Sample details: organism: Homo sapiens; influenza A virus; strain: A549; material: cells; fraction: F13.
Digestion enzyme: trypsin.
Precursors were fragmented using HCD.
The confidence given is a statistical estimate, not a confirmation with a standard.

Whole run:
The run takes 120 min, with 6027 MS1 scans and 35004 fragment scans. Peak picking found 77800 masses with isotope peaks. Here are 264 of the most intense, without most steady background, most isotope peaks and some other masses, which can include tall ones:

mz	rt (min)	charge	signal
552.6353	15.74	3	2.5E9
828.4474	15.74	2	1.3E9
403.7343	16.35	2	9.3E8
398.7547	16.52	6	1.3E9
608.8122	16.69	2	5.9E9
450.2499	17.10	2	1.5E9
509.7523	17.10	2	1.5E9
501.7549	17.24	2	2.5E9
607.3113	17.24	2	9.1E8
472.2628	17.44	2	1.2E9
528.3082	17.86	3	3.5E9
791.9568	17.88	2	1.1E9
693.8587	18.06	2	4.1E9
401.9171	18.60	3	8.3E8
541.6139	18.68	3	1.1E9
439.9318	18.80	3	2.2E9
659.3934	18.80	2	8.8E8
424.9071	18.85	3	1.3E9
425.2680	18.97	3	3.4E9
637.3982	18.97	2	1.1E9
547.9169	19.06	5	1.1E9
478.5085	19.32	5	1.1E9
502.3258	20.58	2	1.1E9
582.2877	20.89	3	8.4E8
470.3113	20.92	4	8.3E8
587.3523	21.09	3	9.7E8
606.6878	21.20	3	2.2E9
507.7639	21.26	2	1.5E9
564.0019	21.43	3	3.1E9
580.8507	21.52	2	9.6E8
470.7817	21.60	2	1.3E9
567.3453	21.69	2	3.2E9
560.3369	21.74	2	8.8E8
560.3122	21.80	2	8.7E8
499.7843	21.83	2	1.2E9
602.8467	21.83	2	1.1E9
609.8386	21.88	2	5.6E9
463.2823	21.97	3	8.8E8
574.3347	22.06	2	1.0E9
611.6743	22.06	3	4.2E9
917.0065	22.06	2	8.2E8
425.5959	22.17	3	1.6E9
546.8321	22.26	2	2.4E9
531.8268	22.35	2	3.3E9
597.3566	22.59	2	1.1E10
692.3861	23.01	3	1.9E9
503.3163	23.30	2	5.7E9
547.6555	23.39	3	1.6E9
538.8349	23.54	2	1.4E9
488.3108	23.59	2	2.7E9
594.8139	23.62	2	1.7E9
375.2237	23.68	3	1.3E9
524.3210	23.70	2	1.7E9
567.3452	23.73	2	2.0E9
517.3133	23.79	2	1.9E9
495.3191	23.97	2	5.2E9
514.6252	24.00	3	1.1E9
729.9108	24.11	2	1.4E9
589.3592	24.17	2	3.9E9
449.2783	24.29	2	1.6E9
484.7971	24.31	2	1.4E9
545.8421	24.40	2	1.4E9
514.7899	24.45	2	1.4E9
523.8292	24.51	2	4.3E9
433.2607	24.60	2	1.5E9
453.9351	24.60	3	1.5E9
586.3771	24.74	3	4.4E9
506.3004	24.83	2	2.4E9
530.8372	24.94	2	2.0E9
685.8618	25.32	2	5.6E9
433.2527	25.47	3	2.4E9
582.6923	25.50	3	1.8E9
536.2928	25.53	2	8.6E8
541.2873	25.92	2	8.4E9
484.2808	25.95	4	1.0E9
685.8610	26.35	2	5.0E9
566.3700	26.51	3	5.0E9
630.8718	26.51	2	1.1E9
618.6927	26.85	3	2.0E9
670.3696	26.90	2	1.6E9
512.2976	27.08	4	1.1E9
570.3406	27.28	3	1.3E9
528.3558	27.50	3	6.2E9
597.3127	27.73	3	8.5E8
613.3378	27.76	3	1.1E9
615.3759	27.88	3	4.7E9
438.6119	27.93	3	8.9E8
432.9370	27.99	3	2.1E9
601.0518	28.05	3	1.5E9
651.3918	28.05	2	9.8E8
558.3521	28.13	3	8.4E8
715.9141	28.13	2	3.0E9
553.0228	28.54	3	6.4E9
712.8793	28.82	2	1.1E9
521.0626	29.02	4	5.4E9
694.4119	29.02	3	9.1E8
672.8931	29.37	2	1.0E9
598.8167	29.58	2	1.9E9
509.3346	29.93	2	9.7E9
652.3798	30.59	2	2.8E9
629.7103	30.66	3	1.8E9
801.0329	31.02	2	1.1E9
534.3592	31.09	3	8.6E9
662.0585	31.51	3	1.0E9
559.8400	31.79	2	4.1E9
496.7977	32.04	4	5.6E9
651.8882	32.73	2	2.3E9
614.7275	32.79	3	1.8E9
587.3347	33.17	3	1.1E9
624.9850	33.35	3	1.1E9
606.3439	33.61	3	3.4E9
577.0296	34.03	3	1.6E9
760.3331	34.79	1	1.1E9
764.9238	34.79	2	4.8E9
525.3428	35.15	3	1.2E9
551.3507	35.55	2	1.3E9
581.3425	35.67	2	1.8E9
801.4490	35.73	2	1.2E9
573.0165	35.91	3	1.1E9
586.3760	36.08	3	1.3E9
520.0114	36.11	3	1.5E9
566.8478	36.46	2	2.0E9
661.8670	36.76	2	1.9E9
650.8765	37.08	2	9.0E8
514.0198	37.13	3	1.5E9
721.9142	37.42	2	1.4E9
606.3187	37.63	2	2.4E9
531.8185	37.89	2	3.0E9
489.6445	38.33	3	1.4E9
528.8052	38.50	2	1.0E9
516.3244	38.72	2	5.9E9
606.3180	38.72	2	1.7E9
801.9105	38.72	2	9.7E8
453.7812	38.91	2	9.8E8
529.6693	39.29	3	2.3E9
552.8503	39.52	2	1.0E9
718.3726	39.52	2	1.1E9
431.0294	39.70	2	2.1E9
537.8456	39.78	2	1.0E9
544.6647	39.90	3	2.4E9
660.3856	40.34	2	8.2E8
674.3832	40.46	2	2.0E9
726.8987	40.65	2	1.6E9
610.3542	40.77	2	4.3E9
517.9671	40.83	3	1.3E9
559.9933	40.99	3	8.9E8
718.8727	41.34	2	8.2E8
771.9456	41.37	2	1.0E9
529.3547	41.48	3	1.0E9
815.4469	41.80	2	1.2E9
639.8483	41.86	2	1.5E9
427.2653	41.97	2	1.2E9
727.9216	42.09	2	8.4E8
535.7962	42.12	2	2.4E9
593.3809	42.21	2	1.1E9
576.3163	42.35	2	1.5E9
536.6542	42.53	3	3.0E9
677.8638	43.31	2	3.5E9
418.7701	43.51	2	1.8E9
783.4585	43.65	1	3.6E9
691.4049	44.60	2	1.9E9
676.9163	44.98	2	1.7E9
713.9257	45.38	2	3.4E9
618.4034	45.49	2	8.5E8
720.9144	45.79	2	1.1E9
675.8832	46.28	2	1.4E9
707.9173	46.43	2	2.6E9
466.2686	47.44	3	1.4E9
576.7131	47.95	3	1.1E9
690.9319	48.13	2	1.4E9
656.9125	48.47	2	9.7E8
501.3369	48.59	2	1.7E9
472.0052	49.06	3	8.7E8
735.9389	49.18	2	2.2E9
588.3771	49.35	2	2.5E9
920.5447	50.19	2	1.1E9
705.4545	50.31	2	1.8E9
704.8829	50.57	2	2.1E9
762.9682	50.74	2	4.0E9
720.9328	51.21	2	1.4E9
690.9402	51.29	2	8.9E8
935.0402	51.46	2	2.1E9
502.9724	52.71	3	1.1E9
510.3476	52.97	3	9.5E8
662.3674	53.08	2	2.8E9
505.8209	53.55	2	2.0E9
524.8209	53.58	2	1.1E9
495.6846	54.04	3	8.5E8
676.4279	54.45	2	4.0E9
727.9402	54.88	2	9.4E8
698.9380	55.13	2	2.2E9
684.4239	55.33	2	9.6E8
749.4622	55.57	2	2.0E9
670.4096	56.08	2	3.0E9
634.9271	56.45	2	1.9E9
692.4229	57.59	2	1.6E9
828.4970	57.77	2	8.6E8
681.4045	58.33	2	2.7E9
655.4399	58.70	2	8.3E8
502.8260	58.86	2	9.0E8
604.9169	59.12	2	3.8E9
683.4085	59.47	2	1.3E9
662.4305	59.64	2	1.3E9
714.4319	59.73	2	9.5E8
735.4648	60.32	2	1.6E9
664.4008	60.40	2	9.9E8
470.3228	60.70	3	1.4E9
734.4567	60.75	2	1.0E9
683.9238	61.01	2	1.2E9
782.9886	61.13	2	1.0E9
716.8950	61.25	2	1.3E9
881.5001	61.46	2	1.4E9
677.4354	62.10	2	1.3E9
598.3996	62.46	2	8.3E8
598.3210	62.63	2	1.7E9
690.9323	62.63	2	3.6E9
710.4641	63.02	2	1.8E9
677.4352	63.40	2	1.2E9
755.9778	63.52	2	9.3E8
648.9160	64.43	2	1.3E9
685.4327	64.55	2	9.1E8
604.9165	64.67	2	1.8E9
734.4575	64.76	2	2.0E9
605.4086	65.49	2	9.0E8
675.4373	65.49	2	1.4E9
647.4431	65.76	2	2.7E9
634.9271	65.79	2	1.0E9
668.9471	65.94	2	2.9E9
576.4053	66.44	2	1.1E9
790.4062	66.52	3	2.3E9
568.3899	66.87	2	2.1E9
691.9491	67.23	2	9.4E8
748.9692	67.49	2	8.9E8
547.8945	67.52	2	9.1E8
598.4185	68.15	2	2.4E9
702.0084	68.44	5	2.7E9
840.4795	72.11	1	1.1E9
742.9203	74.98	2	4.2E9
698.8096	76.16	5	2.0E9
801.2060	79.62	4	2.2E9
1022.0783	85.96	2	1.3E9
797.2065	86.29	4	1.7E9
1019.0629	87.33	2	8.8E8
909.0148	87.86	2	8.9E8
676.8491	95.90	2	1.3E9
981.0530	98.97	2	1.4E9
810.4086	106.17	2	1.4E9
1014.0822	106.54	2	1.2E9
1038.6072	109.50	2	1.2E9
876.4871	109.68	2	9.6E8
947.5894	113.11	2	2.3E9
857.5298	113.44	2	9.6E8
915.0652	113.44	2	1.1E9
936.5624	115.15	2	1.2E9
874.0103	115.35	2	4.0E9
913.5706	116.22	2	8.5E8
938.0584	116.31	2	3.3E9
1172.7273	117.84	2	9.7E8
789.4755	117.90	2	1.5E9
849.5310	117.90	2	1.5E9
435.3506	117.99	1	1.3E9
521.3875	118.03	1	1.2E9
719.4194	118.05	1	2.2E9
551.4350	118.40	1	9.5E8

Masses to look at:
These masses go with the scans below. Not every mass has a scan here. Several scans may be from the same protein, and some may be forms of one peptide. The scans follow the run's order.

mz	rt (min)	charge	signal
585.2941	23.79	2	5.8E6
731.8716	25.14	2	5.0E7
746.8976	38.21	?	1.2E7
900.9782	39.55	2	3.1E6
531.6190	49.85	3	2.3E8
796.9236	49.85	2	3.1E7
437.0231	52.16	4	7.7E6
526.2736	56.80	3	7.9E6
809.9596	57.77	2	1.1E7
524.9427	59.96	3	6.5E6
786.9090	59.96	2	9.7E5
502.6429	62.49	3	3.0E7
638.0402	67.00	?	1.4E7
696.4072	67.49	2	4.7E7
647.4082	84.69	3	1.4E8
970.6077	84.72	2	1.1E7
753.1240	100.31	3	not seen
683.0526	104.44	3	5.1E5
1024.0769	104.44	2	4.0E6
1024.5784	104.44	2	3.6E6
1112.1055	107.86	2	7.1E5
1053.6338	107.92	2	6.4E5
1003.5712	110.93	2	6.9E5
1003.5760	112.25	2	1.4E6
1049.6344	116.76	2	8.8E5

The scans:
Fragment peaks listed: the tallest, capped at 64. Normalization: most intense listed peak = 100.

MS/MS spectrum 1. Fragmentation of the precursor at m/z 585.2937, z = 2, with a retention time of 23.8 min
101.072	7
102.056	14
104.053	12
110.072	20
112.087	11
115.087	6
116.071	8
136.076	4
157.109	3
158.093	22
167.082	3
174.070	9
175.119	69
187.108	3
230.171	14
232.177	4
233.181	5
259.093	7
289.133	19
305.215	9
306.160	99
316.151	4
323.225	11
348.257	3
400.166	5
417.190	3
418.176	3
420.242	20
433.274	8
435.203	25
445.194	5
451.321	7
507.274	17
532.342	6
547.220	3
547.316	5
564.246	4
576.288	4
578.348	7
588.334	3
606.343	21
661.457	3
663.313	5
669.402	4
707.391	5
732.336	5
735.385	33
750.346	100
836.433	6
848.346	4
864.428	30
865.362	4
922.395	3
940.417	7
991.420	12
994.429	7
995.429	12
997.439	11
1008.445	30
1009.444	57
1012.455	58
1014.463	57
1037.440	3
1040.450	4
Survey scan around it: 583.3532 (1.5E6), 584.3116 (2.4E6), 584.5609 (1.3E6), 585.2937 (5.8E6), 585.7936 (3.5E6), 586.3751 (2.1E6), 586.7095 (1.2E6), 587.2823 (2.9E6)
Best candidate: [TMTpro]-DSVEEMR [very high, 99%]
Annotated peaks:
175.119 → y1
306.160 → y2
435.203 → y3
564.246 → y4
663.313 → y5
750.346 → y6
420.242 → b1
507.274 → b2
606.343 → b3
735.385 → b4
864.428 → b5
157.109 → y1-H2O
158.093 → y1-NH3
289.133 → y2-NH3
417.190 → y3-H2O
418.176 → y3-NH3
547.220 → y4-NH3
732.336 → y6-H2O
588.334 → b3-H2O
578.348 → a3
707.391 → a4
836.433 → a5
576.288 → p-H2O²⁺
187.108 → int(SV)
259.093 → int(EE)
316.151 → int(SVE)
445.194 → int(SVEE)
102.056 → E immonium
104.053 → M immonium
112.087 → R-NH3 immonium
305.215 → intact tag

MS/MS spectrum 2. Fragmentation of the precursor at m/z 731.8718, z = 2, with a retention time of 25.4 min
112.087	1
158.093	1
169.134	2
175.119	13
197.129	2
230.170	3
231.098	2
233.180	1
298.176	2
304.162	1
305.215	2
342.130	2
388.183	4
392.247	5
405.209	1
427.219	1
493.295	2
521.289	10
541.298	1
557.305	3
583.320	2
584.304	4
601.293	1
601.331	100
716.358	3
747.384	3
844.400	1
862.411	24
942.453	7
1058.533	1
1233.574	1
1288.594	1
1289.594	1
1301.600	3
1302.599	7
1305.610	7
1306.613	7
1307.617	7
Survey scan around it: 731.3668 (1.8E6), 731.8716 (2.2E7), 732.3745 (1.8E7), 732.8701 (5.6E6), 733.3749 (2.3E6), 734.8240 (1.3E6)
Best candidate: [TMTpro]-SEPEDPVTER [very high, 99%]
Annotated peaks:
175.119 → y1
304.162 → y2
405.209 → y3
601.331 → y5
716.358 → y6
942.453 → y8
392.247 → b1
521.289 → b2
747.384 → b4
862.411 → b5
1058.533 → b7
158.093 → y1-NH3
388.183 → y3-NH3
583.320 → y5-H2O
584.304 → y5-NH3
844.400 → b5-H2O
493.295 → a2
169.134 → int(PV-CO)
197.129 → int(PV)
231.098 → int(TE)
298.176 → int(PVT)
342.130 → int(PED)
427.219 → int(PVTE)
112.087 → R-NH3 immonium
305.215 → intact tag

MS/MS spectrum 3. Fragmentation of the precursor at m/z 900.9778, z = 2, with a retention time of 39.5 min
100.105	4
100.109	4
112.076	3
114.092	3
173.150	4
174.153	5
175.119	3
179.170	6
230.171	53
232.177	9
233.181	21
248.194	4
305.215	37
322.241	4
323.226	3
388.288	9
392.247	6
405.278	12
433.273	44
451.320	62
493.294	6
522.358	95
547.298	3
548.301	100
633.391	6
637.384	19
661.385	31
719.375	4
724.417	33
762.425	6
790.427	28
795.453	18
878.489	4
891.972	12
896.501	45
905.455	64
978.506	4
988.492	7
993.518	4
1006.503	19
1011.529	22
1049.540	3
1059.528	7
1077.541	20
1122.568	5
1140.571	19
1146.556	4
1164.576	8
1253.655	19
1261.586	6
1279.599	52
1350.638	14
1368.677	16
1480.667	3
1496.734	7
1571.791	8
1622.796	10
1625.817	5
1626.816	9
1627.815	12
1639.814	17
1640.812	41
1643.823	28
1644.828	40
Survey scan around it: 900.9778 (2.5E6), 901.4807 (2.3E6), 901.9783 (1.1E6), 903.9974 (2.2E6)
Best candidate: [TMTpro]-QDIEDTASDAK[TMTpro] [very high, 99%]
Annotated peaks:
451.320 → y1
522.358 → y2
637.384 → y3
724.417 → y4
795.453 → y5
896.501 → y6
1011.529 → y7
1140.571 → y8
1253.655 → y9
1368.677 → y10
433.273 → b1
548.301 → b2
661.385 → b3
790.427 → b4
905.455 → b5
1006.503 → b6
1077.541 → b7
1164.576 → b8
1279.599 → b9
1350.638 → b10
878.489 → y6-H2O
993.518 → y7-H2O
1122.568 → y8-H2O
988.492 → b6-H2O
1059.528 → b7-H2O
1146.556 → b8-H2O
1261.586 → b9-H2O
405.278 → a1
633.391 → a3
978.506 → a6
1049.540 → a7
891.972 → p-H2O²⁺
305.215 → intact tag

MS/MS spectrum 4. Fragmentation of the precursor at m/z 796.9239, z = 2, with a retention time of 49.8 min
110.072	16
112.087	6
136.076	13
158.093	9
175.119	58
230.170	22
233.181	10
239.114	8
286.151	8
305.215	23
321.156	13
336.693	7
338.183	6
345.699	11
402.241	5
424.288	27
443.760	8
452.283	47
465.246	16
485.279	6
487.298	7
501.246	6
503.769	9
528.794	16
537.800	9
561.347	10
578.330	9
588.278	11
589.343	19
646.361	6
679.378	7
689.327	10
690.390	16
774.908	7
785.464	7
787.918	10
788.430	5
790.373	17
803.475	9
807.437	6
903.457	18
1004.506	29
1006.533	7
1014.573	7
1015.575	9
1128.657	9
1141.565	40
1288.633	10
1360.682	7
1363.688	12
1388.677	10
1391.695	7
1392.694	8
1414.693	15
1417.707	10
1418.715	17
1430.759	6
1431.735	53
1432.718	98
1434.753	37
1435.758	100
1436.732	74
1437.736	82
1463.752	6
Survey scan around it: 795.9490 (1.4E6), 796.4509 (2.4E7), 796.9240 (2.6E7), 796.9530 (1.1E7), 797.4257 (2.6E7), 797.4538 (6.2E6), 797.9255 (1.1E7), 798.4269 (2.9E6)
Best candidate: [TMTpro]-FHTITTSYYR [very high, 99%]
Annotated peaks:
175.119 → y1
338.183 → y2
501.246 → y3
588.278 → y4
689.327 → y5
790.373 → y6
903.457 → y7
1004.506 → y8
1141.565 → y9
452.283 → b1
589.343 → b2
690.390 → b3
803.475 → b4
158.093 → y1-NH3
321.156 → y2-NH3
785.464 → b4-H2O
443.760 → b5-H2O²⁺
537.800 → b7-H2O²⁺
424.288 → a1
561.347 → a2
787.918 → p-H2O²⁺
110.072 → H immonium
112.087 → R-NH3 immonium
136.076 → Y immonium
305.215 → intact tag
Likely interfering peptide: [TMTpro]-C[Carbamidomethyl]LTQQAVALQR, charge 2, m/z 796.45; its peaks: y4 487.298, b2 578.330, b3 679.378, b4 807.437, b6 1006.533, y9 1014.573

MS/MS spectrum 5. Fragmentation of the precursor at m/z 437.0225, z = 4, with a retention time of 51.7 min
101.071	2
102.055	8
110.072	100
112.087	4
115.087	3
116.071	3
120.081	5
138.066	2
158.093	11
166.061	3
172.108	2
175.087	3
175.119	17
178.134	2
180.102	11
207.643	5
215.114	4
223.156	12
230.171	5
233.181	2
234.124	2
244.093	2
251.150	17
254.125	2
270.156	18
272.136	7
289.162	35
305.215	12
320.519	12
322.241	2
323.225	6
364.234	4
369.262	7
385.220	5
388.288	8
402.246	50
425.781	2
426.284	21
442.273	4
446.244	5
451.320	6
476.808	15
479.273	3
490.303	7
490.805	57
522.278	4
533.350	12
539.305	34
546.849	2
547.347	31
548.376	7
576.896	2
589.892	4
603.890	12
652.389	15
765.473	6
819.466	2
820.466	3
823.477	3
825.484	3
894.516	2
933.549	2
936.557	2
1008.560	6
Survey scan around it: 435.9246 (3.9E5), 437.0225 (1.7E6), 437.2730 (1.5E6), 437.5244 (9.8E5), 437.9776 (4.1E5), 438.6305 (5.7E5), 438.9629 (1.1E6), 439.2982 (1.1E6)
Best candidate: [TMTpro]-K[TMTpro]NELLHLGGR [very high, 99%]
Annotated peaks:
175.119 → y1
289.162 → y3
402.246 → y4
539.305 → y5
270.156 → y5²⁺
652.389 → y6
765.473 → y7
894.516 → y8
1008.560 → y9
369.262 → b1²⁺
426.284 → b2²⁺
490.805 → b3²⁺
547.347 → b4²⁺
603.890 → b5²⁺
158.093 → y1-NH3
215.114 → y2-NH3
272.136 → y3-NH3
385.220 → y4-NH3
522.278 → y5-NH3
223.156 → int(LH-CO)
244.093 → int(NE)
251.150 → int(LH)
364.234 → int(LLH)
102.055 → E immonium
110.072 → H immonium
112.087 → R-NH3 immonium
305.215 → intact tag

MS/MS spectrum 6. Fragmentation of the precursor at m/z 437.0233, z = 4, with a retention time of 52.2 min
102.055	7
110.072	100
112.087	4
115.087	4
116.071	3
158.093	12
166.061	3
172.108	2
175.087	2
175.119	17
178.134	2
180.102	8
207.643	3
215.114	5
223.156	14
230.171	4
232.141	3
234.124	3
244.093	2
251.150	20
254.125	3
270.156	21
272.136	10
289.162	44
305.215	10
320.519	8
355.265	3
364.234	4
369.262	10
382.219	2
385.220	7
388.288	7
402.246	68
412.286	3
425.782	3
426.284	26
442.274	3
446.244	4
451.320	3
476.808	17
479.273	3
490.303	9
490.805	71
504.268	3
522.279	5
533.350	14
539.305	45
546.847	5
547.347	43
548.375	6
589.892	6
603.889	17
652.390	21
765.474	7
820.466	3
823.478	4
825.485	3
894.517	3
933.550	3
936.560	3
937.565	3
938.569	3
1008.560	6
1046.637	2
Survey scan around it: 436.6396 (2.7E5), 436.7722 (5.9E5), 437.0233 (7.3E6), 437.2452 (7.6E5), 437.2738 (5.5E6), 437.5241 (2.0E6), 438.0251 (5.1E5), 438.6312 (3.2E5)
Same precursor as scan 5. The peaks in common include that scan's y3, y4, y5, y5²⁺, y6, y7, y8 and y9.
Best candidate: [TMTpro]-K[TMTpro]NELLHLGGR [very high, 99%]
Annotated peaks:
175.119 → y1
232.141 → y2
289.162 → y3
402.246 → y4
539.305 → y5
270.156 → y5²⁺
652.390 → y6
765.474 → y7
894.517 → y8
1008.560 → y9
369.262 → b1²⁺
426.284 → b2²⁺
490.805 → b3²⁺
547.347 → b4²⁺
603.889 → b5²⁺
158.093 → y1-NH3
215.114 → y2-NH3
272.136 → y3-NH3
385.220 → y4-NH3
522.279 → y5-NH3
223.156 → int(LH-CO)
244.093 → int(NE)
251.150 → int(LH)
364.234 → int(LLH)
102.055 → E immonium
110.072 → H immonium
112.087 → R-NH3 immonium
305.215 → intact tag

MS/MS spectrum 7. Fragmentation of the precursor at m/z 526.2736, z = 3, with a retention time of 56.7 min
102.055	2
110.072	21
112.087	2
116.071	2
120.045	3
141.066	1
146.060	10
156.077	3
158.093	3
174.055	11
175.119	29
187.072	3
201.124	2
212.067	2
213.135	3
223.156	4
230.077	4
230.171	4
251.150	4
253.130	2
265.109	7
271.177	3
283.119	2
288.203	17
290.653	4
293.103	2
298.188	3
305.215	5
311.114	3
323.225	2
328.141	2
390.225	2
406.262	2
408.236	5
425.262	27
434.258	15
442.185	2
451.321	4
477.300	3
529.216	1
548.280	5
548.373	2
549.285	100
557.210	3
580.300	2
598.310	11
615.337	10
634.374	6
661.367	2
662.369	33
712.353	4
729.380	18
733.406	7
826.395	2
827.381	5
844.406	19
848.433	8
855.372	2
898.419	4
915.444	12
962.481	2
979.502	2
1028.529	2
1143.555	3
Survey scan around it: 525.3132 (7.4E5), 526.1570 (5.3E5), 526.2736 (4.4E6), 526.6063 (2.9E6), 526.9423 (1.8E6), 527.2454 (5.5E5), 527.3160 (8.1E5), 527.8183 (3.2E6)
Best candidate: [TMTpro]-EDLADNW[Trp->Kynurenin]HIR [high, 90%]
Annotated peaks:
175.119 → y1
288.203 → y2
425.262 → y3
213.135 → y3²⁺
615.337 → y4
729.380 → y5
844.406 → y6
915.444 → y7
1028.529 → y8
1143.555 → y9
434.258 → b1
549.285 → b2
662.369 → b3
733.406 → b4
848.433 → b5
962.481 → b6
158.093 → y1-NH3
271.177 → y2-NH3
408.236 → y3-NH3
598.310 → y4-NH3
712.353 → y5-NH3
826.395 → y6-H2O
827.381 → y6-NH3
898.419 → y7-NH3
406.262 → a1
634.374 → a3
187.072 → int(AD)
223.156 → int(HI-CO)
230.077 → int(DN)
251.150 → int(HI)
328.141 → int(W[Trp->Kynurenin]H)
442.185 → int(NW[Trp->Kynurenin]H)
557.210 → int(DNW[Trp->Kynurenin]H)
102.055 → E immonium
110.072 → H immonium
112.087 → R-NH3 immonium
305.215 → intact tag

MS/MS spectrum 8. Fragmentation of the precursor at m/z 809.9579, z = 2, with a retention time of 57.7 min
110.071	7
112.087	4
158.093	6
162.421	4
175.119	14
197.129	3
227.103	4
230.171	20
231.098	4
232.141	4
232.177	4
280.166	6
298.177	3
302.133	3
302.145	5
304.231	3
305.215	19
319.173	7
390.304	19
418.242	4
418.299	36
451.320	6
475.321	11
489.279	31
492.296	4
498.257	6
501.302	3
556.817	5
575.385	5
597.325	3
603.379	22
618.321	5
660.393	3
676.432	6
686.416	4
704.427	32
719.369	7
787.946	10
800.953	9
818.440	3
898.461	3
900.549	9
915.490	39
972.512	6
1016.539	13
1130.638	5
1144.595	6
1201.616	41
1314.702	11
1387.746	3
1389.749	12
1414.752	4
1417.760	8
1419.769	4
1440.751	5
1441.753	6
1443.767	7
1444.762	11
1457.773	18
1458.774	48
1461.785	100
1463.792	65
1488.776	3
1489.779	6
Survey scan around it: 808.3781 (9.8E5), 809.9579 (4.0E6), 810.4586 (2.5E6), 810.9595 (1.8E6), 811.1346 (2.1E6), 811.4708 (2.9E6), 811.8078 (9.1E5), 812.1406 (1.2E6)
Best candidate: [TMTpro]-LGQTPVTEAVSGR [very high, 99%]
Annotated peaks:
175.119 → y1
232.141 → y2
319.173 → y3
418.242 → y4
489.279 → y5
618.321 → y6
719.369 → y7
818.440 → y8
915.490 → y9
1016.539 → y10
1144.595 → y11
1201.616 → y12
418.299 → b1
475.321 → b2
603.379 → b3
704.427 → b4
900.549 → b6
1130.638 → b8
158.093 → y1-NH3
302.145 → y3-NH3
898.461 → y9-NH3
686.416 → b4-H2O
390.304 → a1
575.385 → a3
676.432 → a4
800.953 → p-H2O²⁺
197.129 → int(PV)
231.098 → int(TE)
280.166 → int(TPV-H2O)
298.177 → int(TPV)
302.133 → int(TEA)
498.257 → int(PVTEA)
597.325 → int(PVTEAV)
112.087 → R-NH3 immonium
305.215 → intact tag

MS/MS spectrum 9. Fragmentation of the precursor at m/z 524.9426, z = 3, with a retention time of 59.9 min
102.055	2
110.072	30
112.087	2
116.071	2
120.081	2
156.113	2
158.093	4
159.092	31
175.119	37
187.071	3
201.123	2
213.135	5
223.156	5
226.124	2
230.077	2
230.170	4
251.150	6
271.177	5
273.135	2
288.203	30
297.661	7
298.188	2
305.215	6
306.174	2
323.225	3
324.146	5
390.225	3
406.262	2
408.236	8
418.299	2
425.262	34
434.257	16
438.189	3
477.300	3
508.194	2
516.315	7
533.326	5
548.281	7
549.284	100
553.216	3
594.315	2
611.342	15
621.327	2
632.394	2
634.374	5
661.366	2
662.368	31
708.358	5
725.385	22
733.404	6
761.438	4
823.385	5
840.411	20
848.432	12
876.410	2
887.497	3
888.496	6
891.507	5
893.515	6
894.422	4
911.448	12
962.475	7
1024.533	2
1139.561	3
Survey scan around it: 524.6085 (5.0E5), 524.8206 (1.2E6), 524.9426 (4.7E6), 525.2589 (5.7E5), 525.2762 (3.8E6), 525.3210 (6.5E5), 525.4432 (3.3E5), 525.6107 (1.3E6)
Relative to scan 7, the neutral mass is about 3.99 Da lighter. Shared peaks include that scan's b3, b4, b5, b6, y1, y2, y3 and y3²⁺. Moved by the same mass: scan 7's y4 to 611.342, y5 to 725.385, y6 to 840.411, y7 to 911.448, y8 to 1024.533.
Best candidate: [TMTpro]-EDLADNWHIR [very high, 99%]
Annotated peaks:
175.119 → y1
288.203 → y2
425.262 → y3
213.135 → y3²⁺
611.342 → y4
306.174 → y4²⁺
725.385 → y5
840.411 → y6
911.448 → y7
1024.533 → y8
1139.561 → y9
434.257 → b1
549.284 → b2
662.368 → b3
733.404 → b4
848.432 → b5
962.475 → b6
158.093 → y1-NH3
271.177 → y2-NH3
408.236 → y3-NH3
594.315 → y4-NH3
297.661 → y4-NH3²⁺
708.358 → y5-NH3
823.385 → y6-NH3
894.422 → y7-NH3
406.262 → a1
634.374 → a3
187.071 → int(AD)
223.156 → int(HI-CO)
230.077 → int(DN)
251.150 → int(HI)
324.146 → int(WH)
438.189 → int(NWH)
553.216 → int(DNWH)
102.055 → E immonium
110.072 → H immonium
112.087 → R-NH3 immonium
159.092 → W immonium
305.215 → intact tag

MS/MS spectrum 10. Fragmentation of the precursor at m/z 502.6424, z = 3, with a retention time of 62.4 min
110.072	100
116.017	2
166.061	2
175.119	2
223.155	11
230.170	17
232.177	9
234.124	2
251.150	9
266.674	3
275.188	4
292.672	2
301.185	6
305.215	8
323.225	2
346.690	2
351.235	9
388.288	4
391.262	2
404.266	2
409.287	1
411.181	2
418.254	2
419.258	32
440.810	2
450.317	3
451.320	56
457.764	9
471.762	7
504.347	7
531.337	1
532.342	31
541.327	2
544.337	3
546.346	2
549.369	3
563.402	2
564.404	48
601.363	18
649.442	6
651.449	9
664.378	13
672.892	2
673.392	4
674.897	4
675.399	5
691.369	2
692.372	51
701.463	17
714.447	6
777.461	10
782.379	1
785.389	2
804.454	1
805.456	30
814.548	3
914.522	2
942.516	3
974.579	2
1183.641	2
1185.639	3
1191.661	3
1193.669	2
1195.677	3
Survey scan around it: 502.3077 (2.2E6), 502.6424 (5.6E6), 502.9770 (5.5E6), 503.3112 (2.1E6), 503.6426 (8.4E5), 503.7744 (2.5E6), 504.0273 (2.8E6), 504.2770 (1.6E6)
Best candidate: [TMTpro]-NLC[Carbamidomethyl]LHLK[TMTpro] [very high, 99%]
Annotated peaks:
451.320 → y1
564.404 → y2
701.463 → y3
351.235 → y3²⁺
814.548 → y4
974.579 → y5
544.337 → y6²⁺
419.258 → b1
532.342 → b2
692.372 → b3
805.456 → b4
942.516 → b5
471.762 → b5²⁺
391.262 → a1
504.347 → a2
664.378 → a3
777.461 → a4
914.522 → a5
223.155 → int(LH-CO)
251.150 → int(LH)
411.181 → int(C[Carbamidomethyl]LH)
110.072 → H immonium
305.215 → intact tag

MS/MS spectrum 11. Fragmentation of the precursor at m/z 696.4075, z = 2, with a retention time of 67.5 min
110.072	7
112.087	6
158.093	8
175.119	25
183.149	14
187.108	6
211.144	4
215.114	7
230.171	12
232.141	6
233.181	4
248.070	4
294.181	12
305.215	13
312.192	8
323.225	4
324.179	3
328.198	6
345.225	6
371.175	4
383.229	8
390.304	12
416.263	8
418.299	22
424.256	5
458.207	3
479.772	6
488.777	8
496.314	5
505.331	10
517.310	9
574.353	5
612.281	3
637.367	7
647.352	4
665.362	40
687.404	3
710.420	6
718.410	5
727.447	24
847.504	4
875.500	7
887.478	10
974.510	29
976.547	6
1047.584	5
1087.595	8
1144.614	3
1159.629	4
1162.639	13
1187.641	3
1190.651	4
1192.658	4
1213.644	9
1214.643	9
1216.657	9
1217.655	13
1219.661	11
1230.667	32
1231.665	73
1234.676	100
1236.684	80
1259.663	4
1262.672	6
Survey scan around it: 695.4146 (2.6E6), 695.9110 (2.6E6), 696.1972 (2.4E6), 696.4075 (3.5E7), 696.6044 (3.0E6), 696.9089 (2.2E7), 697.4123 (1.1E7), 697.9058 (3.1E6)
Best candidate: [TMTpro]-LSC[Carbamidomethyl]PITALGR [very high, 99%]
Annotated peaks:
175.119 → y1
232.141 → y2
345.225 → y3
416.263 → y4
517.310 → y5
727.447 → y7
887.478 → y8
974.510 → y9
418.299 → b1
505.331 → b2
665.362 → b3
875.500 → b5
976.547 → b6
1047.584 → b7
158.093 → y1-NH3
215.114 → y2-NH3
328.198 → y3-NH3
710.420 → y7-NH3
647.352 → b3-H2O
390.304 → a1
637.367 → a3
847.504 → a5
687.404 → p-H2O²⁺
294.181 → int(PIT-H2O)
312.192 → int(PIT)
371.175 → int(C[Carbamidomethyl]PI)
383.229 → int(PITA)
458.207 → int(SC[Carbamidomethyl]PI)
496.314 → int(PITAL)
112.087 → R-NH3 immonium
305.215 → intact tag

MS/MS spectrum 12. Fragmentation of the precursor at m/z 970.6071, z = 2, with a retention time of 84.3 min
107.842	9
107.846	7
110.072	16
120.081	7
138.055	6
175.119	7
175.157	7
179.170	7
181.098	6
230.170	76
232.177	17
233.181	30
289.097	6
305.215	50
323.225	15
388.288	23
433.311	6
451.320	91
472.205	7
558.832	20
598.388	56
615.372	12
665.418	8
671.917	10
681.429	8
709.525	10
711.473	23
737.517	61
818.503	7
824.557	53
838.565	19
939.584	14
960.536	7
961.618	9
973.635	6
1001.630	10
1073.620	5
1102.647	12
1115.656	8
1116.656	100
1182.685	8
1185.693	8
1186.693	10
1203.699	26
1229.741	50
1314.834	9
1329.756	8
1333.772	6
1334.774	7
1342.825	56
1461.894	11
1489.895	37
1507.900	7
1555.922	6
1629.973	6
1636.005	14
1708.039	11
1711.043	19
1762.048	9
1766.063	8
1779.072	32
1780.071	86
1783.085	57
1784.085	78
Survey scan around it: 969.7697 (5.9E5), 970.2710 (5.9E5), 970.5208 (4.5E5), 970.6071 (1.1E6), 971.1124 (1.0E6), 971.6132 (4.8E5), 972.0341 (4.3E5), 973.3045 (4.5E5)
Best candidate: [TMTpro]-K[TMTpro]TYDLLFK[TMTpro] [very high, 99%]
Annotated peaks:
451.320 → y1
598.388 → y2
711.473 → y3
824.557 → y4
939.584 → y5
1102.647 → y6
1203.699 → y7
737.517 → b1
838.565 → b2
1001.630 → b3
1116.656 → b4
558.832 → b4²⁺
1229.741 → b5
615.372 → b5²⁺
1342.825 → b6
671.917 → b6²⁺
1489.895 → b7
433.311 → y1-H2O
1185.693 → y7-H2O
709.525 → a1
973.635 → a3
1314.834 → a6
1461.894 → a7
120.081 → F immonium
305.215 → intact tag
1186.693 → y7-H2O M+1

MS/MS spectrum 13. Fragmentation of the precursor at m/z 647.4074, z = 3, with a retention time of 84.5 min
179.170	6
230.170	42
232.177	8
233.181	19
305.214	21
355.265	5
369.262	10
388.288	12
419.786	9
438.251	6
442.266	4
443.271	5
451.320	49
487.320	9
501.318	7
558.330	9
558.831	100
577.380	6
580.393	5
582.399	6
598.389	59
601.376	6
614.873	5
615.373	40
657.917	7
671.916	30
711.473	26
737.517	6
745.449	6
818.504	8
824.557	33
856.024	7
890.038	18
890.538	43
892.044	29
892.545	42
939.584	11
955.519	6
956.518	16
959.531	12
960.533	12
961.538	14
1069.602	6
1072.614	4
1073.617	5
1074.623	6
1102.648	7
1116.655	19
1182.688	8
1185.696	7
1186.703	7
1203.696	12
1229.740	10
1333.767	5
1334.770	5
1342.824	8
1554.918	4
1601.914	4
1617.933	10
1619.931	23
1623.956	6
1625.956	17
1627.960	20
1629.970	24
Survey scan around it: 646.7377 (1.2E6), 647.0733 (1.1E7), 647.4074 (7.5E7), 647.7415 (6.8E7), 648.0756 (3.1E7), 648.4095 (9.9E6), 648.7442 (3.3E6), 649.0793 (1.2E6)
The same neutral mass as scan 12, at another charge and at about the same time. The peaks in common include scan 12's b6²⁺, y1, y2, y3, y4, y5, y6 and y7.
Best candidate: [TMTpro]-K[TMTpro]TYDLLFK[TMTpro] [very high, 99%]
Annotated peaks:
451.320 → y1
598.389 → y2
711.473 → y3
824.557 → y4
939.584 → y5
1102.648 → y6
1203.696 → y7
737.517 → b1
369.262 → b1²⁺
419.786 → b2²⁺
501.318 → b3²⁺
1116.655 → b4
558.831 → b4²⁺
1229.740 → b5
615.373 → b5²⁺
1342.824 → b6
671.916 → b6²⁺
745.449 → b7²⁺
1185.696 → y7-H2O
305.214 → intact tag
1186.703 → y7-H2O M+1

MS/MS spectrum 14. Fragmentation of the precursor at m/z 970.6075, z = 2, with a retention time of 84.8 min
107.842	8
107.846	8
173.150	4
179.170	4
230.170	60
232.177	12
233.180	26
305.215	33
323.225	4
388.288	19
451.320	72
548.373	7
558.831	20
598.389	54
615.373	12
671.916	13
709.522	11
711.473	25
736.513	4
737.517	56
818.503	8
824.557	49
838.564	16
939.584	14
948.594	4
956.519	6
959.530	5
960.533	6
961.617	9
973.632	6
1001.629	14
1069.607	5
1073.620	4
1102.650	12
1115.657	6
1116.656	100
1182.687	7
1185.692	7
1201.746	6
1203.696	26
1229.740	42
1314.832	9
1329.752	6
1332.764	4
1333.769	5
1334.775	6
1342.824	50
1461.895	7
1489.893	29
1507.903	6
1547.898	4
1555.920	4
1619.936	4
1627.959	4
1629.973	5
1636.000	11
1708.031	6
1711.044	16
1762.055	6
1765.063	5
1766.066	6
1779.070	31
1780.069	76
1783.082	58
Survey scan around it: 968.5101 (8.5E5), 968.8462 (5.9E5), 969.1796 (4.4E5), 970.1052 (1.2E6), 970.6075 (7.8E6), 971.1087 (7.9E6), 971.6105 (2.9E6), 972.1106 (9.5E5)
Same neutral mass as scan 13, at another charge and at about the same time. Shared peaks include that scan's b6²⁺, y1, y2, y3, y4, y5, y6 and y7.
Best candidate: [TMTpro]-K[TMTpro]TYDLLFK[TMTpro] [very high, 99%]
Annotated peaks:
451.320 → y1
598.389 → y2
711.473 → y3
824.557 → y4
939.584 → y5
1102.650 → y6
1203.696 → y7
737.517 → b1
838.564 → b2
1001.629 → b3
1116.656 → b4
558.831 → b4²⁺
1229.740 → b5
615.373 → b5²⁺
1342.824 → b6
671.916 → b6²⁺
1489.893 → b7
1185.692 → y7-H2O
709.522 → a1
973.632 → a3
1201.746 → a5
1314.832 → a6
1461.895 → a7
305.215 → intact tag

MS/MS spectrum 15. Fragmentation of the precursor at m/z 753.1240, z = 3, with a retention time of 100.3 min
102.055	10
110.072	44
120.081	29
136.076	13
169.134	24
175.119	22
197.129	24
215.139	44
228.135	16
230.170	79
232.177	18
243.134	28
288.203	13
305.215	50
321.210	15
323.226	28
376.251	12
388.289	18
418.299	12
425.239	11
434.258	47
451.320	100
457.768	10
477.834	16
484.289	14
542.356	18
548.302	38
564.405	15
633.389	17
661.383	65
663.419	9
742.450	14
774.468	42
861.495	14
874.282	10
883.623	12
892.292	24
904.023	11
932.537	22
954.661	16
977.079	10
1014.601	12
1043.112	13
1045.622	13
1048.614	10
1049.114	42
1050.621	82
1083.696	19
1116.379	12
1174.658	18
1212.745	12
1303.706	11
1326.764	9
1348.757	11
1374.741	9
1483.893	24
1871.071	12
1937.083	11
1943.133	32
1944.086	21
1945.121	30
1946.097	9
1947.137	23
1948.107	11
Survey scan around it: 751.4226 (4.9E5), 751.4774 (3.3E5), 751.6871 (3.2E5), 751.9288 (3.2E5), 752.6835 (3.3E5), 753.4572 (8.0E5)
Best candidate: [TMTpro]-ENLISALEEAK[TMTpro]K[TMTpro] [very high, 99%]
Annotated peaks:
451.320 → y1
883.623 → y2
954.661 → y3
477.834 → y3²⁺
1083.696 → y4
542.356 → y4²⁺
1212.745 → y5
663.419 → y6²⁺
1483.893 → y8
742.450 → y8²⁺
434.258 → b1
548.302 → b2
661.383 → b3
774.468 → b4
861.495 → b5
932.537 → b6
1045.622 → b7
1174.658 → b8
1303.706 → b9
1374.741 → b10
904.023 → b11²⁺
633.389 → a3
102.055 → E immonium
305.215 → intact tag

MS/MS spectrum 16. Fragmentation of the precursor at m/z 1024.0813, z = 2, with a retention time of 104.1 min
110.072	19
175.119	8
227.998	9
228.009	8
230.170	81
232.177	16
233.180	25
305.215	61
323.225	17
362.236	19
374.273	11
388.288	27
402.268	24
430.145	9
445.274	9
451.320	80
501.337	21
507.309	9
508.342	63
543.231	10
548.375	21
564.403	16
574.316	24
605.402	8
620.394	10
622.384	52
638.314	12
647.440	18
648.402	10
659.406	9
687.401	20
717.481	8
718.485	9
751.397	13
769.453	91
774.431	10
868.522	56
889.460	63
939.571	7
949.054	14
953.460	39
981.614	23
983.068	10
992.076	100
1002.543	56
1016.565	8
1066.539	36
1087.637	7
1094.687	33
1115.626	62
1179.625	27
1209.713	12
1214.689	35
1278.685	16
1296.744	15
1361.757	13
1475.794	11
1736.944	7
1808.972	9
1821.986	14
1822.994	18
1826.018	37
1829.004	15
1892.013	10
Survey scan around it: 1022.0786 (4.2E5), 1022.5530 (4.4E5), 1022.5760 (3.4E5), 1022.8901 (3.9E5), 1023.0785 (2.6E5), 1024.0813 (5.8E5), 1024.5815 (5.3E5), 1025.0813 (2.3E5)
Best candidate: [TMTpro]-GM[Oxidation]ELSDLIVFNGK[TMTpro] [high, 90%]
Annotated peaks:
451.320 → y1
508.342 → y2
622.384 → y3
769.453 → y4
868.522 → y5
981.614 → y6
1094.687 → y7
1209.713 → y8
1296.744 → y9
362.236 → b1
638.314 → b3
751.397 → b4
953.460 → b6
1066.539 → b7
1179.625 → b8
1278.685 → b9
445.274 → b2-CH4SO
574.316 → b3-CH4SO
687.401 → b4-CH4SO
774.431 → b5-CH4SO
889.460 → b6-CH4SO
1002.543 → b7-CH4SO
1115.626 → b8-CH4SO
1214.689 → b9-CH4SO
1361.757 → b10-CH4SO
992.076 → p-CH4SO²⁺
305.215 → intact tag

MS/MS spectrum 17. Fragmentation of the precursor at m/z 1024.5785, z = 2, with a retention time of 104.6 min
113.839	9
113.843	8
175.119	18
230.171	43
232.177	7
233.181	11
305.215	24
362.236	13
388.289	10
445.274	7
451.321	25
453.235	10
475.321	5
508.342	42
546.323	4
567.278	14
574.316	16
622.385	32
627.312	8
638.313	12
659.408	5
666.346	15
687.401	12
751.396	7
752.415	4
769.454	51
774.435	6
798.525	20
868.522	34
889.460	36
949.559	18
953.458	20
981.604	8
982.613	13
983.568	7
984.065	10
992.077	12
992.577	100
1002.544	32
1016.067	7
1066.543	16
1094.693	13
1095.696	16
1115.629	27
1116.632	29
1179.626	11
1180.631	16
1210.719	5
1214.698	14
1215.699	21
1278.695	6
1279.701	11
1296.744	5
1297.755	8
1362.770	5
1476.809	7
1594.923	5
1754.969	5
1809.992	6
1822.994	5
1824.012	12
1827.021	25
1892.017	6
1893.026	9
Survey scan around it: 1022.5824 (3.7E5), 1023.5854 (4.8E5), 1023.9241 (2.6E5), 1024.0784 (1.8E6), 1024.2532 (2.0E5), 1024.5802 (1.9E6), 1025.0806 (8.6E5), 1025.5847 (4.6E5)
Best candidate: [TMTpro]-GM[Oxidation]ELSDLIVFNGK[TMTpro] via the M+1 peak [very high, 99%]
Annotated peaks:
451.321 → y1
508.342 → y2
622.385 → y3
769.454 → y4
868.522 → y5
981.604 → y6
1094.693 → y7
1296.744 → y9
362.236 → b1
638.313 → b3
751.396 → b4
953.458 → b6
1066.543 → b7
1179.626 → b8
1278.695 → b9
445.274 → b2-CH4SO
574.316 → b3-CH4SO
687.401 → b4-CH4SO
774.435 → b5-CH4SO
889.460 → b6-CH4SO
1002.544 → b7-CH4SO
1115.629 → b8-CH4SO
1214.698 → b9-CH4SO
992.077 → p-CH4SO²⁺
305.215 → intact tag
982.613 → y6 M+1
992.577 → p-CH4SO²⁺ M+1
1095.696 → y7 M+1
1116.632 → b8-CH4SO M+1
1180.631 → b8 M+1
1215.699 → b9-CH4SO M+1
1279.701 → b9 M+1
1297.755 → y9 M+1

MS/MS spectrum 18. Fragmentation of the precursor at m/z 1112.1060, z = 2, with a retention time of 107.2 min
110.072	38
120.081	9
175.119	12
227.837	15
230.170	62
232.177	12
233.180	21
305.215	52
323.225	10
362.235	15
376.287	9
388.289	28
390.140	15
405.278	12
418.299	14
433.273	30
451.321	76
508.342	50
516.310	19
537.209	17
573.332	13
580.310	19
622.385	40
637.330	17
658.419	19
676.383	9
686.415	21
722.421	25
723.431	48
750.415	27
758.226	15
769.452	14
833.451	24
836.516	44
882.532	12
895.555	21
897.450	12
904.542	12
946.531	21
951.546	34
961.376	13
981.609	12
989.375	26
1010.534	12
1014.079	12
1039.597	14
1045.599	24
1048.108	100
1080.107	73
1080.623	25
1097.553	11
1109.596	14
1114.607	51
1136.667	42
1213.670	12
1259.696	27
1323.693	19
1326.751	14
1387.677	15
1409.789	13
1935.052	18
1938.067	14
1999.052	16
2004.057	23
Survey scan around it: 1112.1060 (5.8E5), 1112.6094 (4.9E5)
Best candidate: [TMTpro]-GAM[Oxidation]GIM[Oxidation]LVYDITNGK[TMTpro] [very high, 99%]
Annotated peaks:
451.321 → y1
508.342 → y2
622.385 → y3
723.431 → y4
836.516 → y5
951.546 → y6
1114.607 → y7
1213.670 → y8
1326.751 → y9
362.235 → b1
433.273 → b2
580.310 → b3
637.330 → b4
750.415 → b5
897.450 → b6
1010.534 → b7
1109.596 → b8
1409.789 → y10-CH4SO
516.310 → b3-CH4SO
573.332 → b4-CH4SO
686.415 → b5-CH4SO
833.451 → b6-CH4SO
946.531 → b7-CH4SO
1045.599 → b8-CH4SO
1323.693 → b10-CH4SO
405.278 → a2
722.421 → a5
1080.107 → p-CH4SO²⁺
305.215 → intact tag

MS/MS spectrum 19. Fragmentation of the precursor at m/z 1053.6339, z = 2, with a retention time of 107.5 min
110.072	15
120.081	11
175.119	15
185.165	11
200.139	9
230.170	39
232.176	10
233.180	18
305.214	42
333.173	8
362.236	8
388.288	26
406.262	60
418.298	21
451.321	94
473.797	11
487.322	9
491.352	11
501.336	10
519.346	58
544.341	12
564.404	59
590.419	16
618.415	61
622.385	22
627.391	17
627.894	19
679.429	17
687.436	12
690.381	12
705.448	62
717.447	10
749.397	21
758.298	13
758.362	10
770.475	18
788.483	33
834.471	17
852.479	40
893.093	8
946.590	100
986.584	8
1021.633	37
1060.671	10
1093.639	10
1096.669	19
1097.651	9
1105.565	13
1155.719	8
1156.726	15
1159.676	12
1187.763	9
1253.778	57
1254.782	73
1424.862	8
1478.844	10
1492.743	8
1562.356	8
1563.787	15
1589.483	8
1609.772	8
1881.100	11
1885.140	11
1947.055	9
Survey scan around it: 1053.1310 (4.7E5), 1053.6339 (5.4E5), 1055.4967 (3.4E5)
Best candidate: [TMTpro]-TLVSM[Oxidation]PPLPGLDLK[TMTpro] via the M+1 peak [very high, 99%]
Annotated peaks:
451.321 → y1
564.404 → y2
679.429 → y3
946.590 → y6
1156.726 → y8
1253.778 → y9
627.391 → y9²⁺
406.262 → b1
519.346 → b2
618.415 → b3
705.448 → b4
852.479 → b5
1159.676 → b8
501.336 → b2-H2O
687.436 → b4-H2O
788.483 → b5-CH4SO
834.471 → b5-H2O
491.352 → a2
590.419 → a3
305.214 → intact tag
627.894 → y9²⁺ M+1
1254.782 → y9 M+1

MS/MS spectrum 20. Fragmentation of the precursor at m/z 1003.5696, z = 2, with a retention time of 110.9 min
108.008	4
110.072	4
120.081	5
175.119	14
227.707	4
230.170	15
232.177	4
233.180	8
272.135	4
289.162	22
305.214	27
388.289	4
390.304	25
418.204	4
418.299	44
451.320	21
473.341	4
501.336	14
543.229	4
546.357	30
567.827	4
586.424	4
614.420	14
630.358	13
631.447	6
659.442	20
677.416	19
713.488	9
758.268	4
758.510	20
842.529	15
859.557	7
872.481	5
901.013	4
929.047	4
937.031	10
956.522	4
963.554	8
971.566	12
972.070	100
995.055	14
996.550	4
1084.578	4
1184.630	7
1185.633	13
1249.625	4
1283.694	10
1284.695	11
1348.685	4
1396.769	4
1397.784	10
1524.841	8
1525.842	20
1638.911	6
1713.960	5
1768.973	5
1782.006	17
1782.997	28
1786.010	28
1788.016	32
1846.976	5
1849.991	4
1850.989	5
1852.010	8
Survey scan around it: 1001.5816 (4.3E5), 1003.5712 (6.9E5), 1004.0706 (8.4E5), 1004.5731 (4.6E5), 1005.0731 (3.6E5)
Best candidate: [TMTpro]-IQIVTQM[Oxidation]LELVENR [very high, 99%]
Annotated peaks:
175.119 → y1
289.162 → y2
418.204 → y3
630.358 → y5
872.481 → y7
418.299 → b1
546.357 → b2
659.442 → b3
758.510 → b4
859.557 → b5
272.135 → y2-NH3
1184.630 → y10-CH4SO
1283.694 → y11-CH4SO
1524.841 → y13-CH4SO
842.529 → b5-NH3
390.304 → a1
631.447 → a3
971.566 → p-CH4SO²⁺
995.055 → p-NH3²⁺
305.214 → intact tag
1284.695 → y11-CH4SO M+1

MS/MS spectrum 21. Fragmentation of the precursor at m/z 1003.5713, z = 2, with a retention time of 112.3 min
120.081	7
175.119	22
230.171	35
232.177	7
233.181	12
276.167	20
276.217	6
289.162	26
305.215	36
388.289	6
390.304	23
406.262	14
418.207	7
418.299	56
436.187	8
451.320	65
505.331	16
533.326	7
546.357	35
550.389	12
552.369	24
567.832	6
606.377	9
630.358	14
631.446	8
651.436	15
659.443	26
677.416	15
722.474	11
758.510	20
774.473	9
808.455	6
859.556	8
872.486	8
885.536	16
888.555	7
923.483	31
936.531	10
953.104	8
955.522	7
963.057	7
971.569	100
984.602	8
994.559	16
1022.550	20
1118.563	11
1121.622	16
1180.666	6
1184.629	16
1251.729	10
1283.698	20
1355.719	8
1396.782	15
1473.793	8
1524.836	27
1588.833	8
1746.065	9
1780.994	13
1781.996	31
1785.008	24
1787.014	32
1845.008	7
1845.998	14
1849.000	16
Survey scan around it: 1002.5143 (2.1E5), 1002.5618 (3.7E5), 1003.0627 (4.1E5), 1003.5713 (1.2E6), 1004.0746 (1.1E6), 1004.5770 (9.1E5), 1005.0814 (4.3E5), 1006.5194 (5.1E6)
Same precursor as scan 20. The peaks in common include that scan's b3, b4, b5, y1, y2, y3, y5 and y7.
Best candidate: [TMTpro]-IQIVTQM[Oxidation]LELVENR [very high, 99%]
Annotated peaks:
175.119 → y1
289.162 → y2
418.207 → y3
630.358 → y5
872.486 → y7
1588.833 → y13
418.299 → b1
546.357 → b2
659.443 → b3
758.510 → b4
859.556 → b5
955.522 → y8-CH4SO
1184.629 → y10-CH4SO
1283.698 → y11-CH4SO
1396.782 → y12-CH4SO
1524.836 → y13-CH4SO
390.304 → a1
631.446 → a3
971.569 → p-CH4SO²⁺
994.559 → p-H2O²⁺
305.215 → intact tag

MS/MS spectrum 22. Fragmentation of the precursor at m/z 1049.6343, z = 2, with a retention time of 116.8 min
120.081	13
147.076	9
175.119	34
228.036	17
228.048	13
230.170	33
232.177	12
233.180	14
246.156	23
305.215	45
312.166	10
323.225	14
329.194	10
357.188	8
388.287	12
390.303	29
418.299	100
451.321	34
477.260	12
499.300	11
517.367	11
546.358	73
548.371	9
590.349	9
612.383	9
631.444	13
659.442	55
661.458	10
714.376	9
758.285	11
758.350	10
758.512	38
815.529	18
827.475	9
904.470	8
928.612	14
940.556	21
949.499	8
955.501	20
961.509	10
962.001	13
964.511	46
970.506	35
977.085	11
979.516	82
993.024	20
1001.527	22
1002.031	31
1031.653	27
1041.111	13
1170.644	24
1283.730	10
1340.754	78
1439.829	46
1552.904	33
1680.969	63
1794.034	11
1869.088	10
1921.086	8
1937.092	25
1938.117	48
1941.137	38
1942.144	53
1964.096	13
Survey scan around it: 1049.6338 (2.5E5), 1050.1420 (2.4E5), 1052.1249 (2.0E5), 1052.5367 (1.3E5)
Best candidate: [TMTpro]-IQIVGLTELQSLAVGPR [very high, 99%]
Annotated peaks:
175.119 → y1
329.194 → y3
499.300 → y5
612.383 → y6
827.475 → y8
940.556 → y9
1170.644 → y11
1283.730 → y12
1340.754 → y13
1439.829 → y14
1552.904 → y15
1680.969 → y16
418.299 → b1
546.358 → b2
659.442 → b3
758.512 → b4
815.529 → b5
928.612 → b6
312.166 → y3-NH3
390.303 → a1
631.444 → a3
1041.111 → p-NH3²⁺
305.215 → intact tag

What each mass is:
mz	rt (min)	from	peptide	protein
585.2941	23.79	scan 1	[TMTpro]-DSVEEMR	DHX37
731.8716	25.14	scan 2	[TMTpro]-SEPEDPVTER	ALG1
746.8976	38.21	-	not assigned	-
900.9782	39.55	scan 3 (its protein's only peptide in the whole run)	[TMTpro]-QDIEDTASDAK[TMTpro]	RFX5 (rests on one peptide)
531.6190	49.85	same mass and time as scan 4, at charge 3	[TMTpro]-FHTITTSYYR	RAB10
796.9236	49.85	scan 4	[TMTpro]-FHTITTSYYR	RAB10
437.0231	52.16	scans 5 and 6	[TMTpro]-K[TMTpro]NELLHLGGR	SKIC3
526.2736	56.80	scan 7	[TMTpro]-EDLADNW[Trp->Kynurenin]HIR	ALG1
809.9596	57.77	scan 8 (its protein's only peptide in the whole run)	[TMTpro]-LGQTPVTEAVSGR	DPH2 (rests on one peptide)
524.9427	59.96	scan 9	[TMTpro]-EDLADNWHIR	ALG1
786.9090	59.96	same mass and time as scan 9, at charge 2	[TMTpro]-EDLADNWHIR	ALG1
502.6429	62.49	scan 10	[TMTpro]-NLC[Carbamidomethyl]LHLK[TMTpro]	SKIC3
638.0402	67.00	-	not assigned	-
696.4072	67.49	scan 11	[TMTpro]-LSC[Carbamidomethyl]PITALGR	DHX37
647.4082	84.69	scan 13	[TMTpro]-K[TMTpro]TYDLLFK[TMTpro]	RAB10
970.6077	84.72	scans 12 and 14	[TMTpro]-K[TMTpro]TYDLLFK[TMTpro]	RAB10
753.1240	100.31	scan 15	[TMTpro]-ENLISALEEAK[TMTpro]K[TMTpro]	GART
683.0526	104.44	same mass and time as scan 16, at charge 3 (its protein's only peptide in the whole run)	[TMTpro]-GM[Oxidation]ELSDLIVFNGK[TMTpro]	CANT1 (rests on one peptide)
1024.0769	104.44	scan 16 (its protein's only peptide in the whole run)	[TMTpro]-GM[Oxidation]ELSDLIVFNGK[TMTpro]	CANT1 (rests on one peptide)
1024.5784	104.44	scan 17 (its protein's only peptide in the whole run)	[TMTpro]-GM[Oxidation]ELSDLIVFNGK[TMTpro] via the M+1 peak	CANT1 (rests on one peptide)
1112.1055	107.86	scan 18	[TMTpro]-GAM[Oxidation]GIM[Oxidation]LVYDITNGK[TMTpro]	RAB10
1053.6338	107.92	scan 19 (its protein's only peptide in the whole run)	[TMTpro]-TLVSM[Oxidation]PPLPGLDLK[TMTpro] via the M+1 peak	RFX5 (rests on one peptide)
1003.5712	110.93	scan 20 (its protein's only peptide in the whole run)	[TMTpro]-IQIVTQM[Oxidation]LELVENR	ING2 (rests on one peptide)
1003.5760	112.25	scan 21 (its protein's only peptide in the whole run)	[TMTpro]-IQIVTQM[Oxidation]LELVENR	ING2 (rests on one peptide)
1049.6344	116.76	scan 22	[TMTpro]-IQIVGLTELQSLAVGPR	ALG1

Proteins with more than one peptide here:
- Scans 1 and 11: 2 peptides of Probable ATP-dependent RNA helicase DHX37 (DHX37, Q8IY37). These scans cover residues 509-515 and 764-773 of its 1157 residues.
- Scans 2, 7, 9 and 22: 3 peptides of Chitobiosyldiphosphodolichol beta-mannosyltransferase (ALG1, Q9BT22). These scans cover residues 83-99, 201-210 and 248-257 of its 464 residues.
- Scans 3 and 19: 2 peptides of DNA-binding protein RFX5 (RFX5, P48382). These scans cover residues 168-181 and 453-463 of its 616 residues.
- Scans 4, 12, 13, 14 and 18: 3 peptides of Ras-related protein Rab-10 (RAB10, P61026). These scans cover residues 4-11 and 71-95 of its 200 residues.
- Scans 5, 6 and 10: 2 peptides of Superkiller complex protein 3 (SKIC3, Q6PGP7). These scans cover residues 350-356 and 755-764 of its 1564 residues.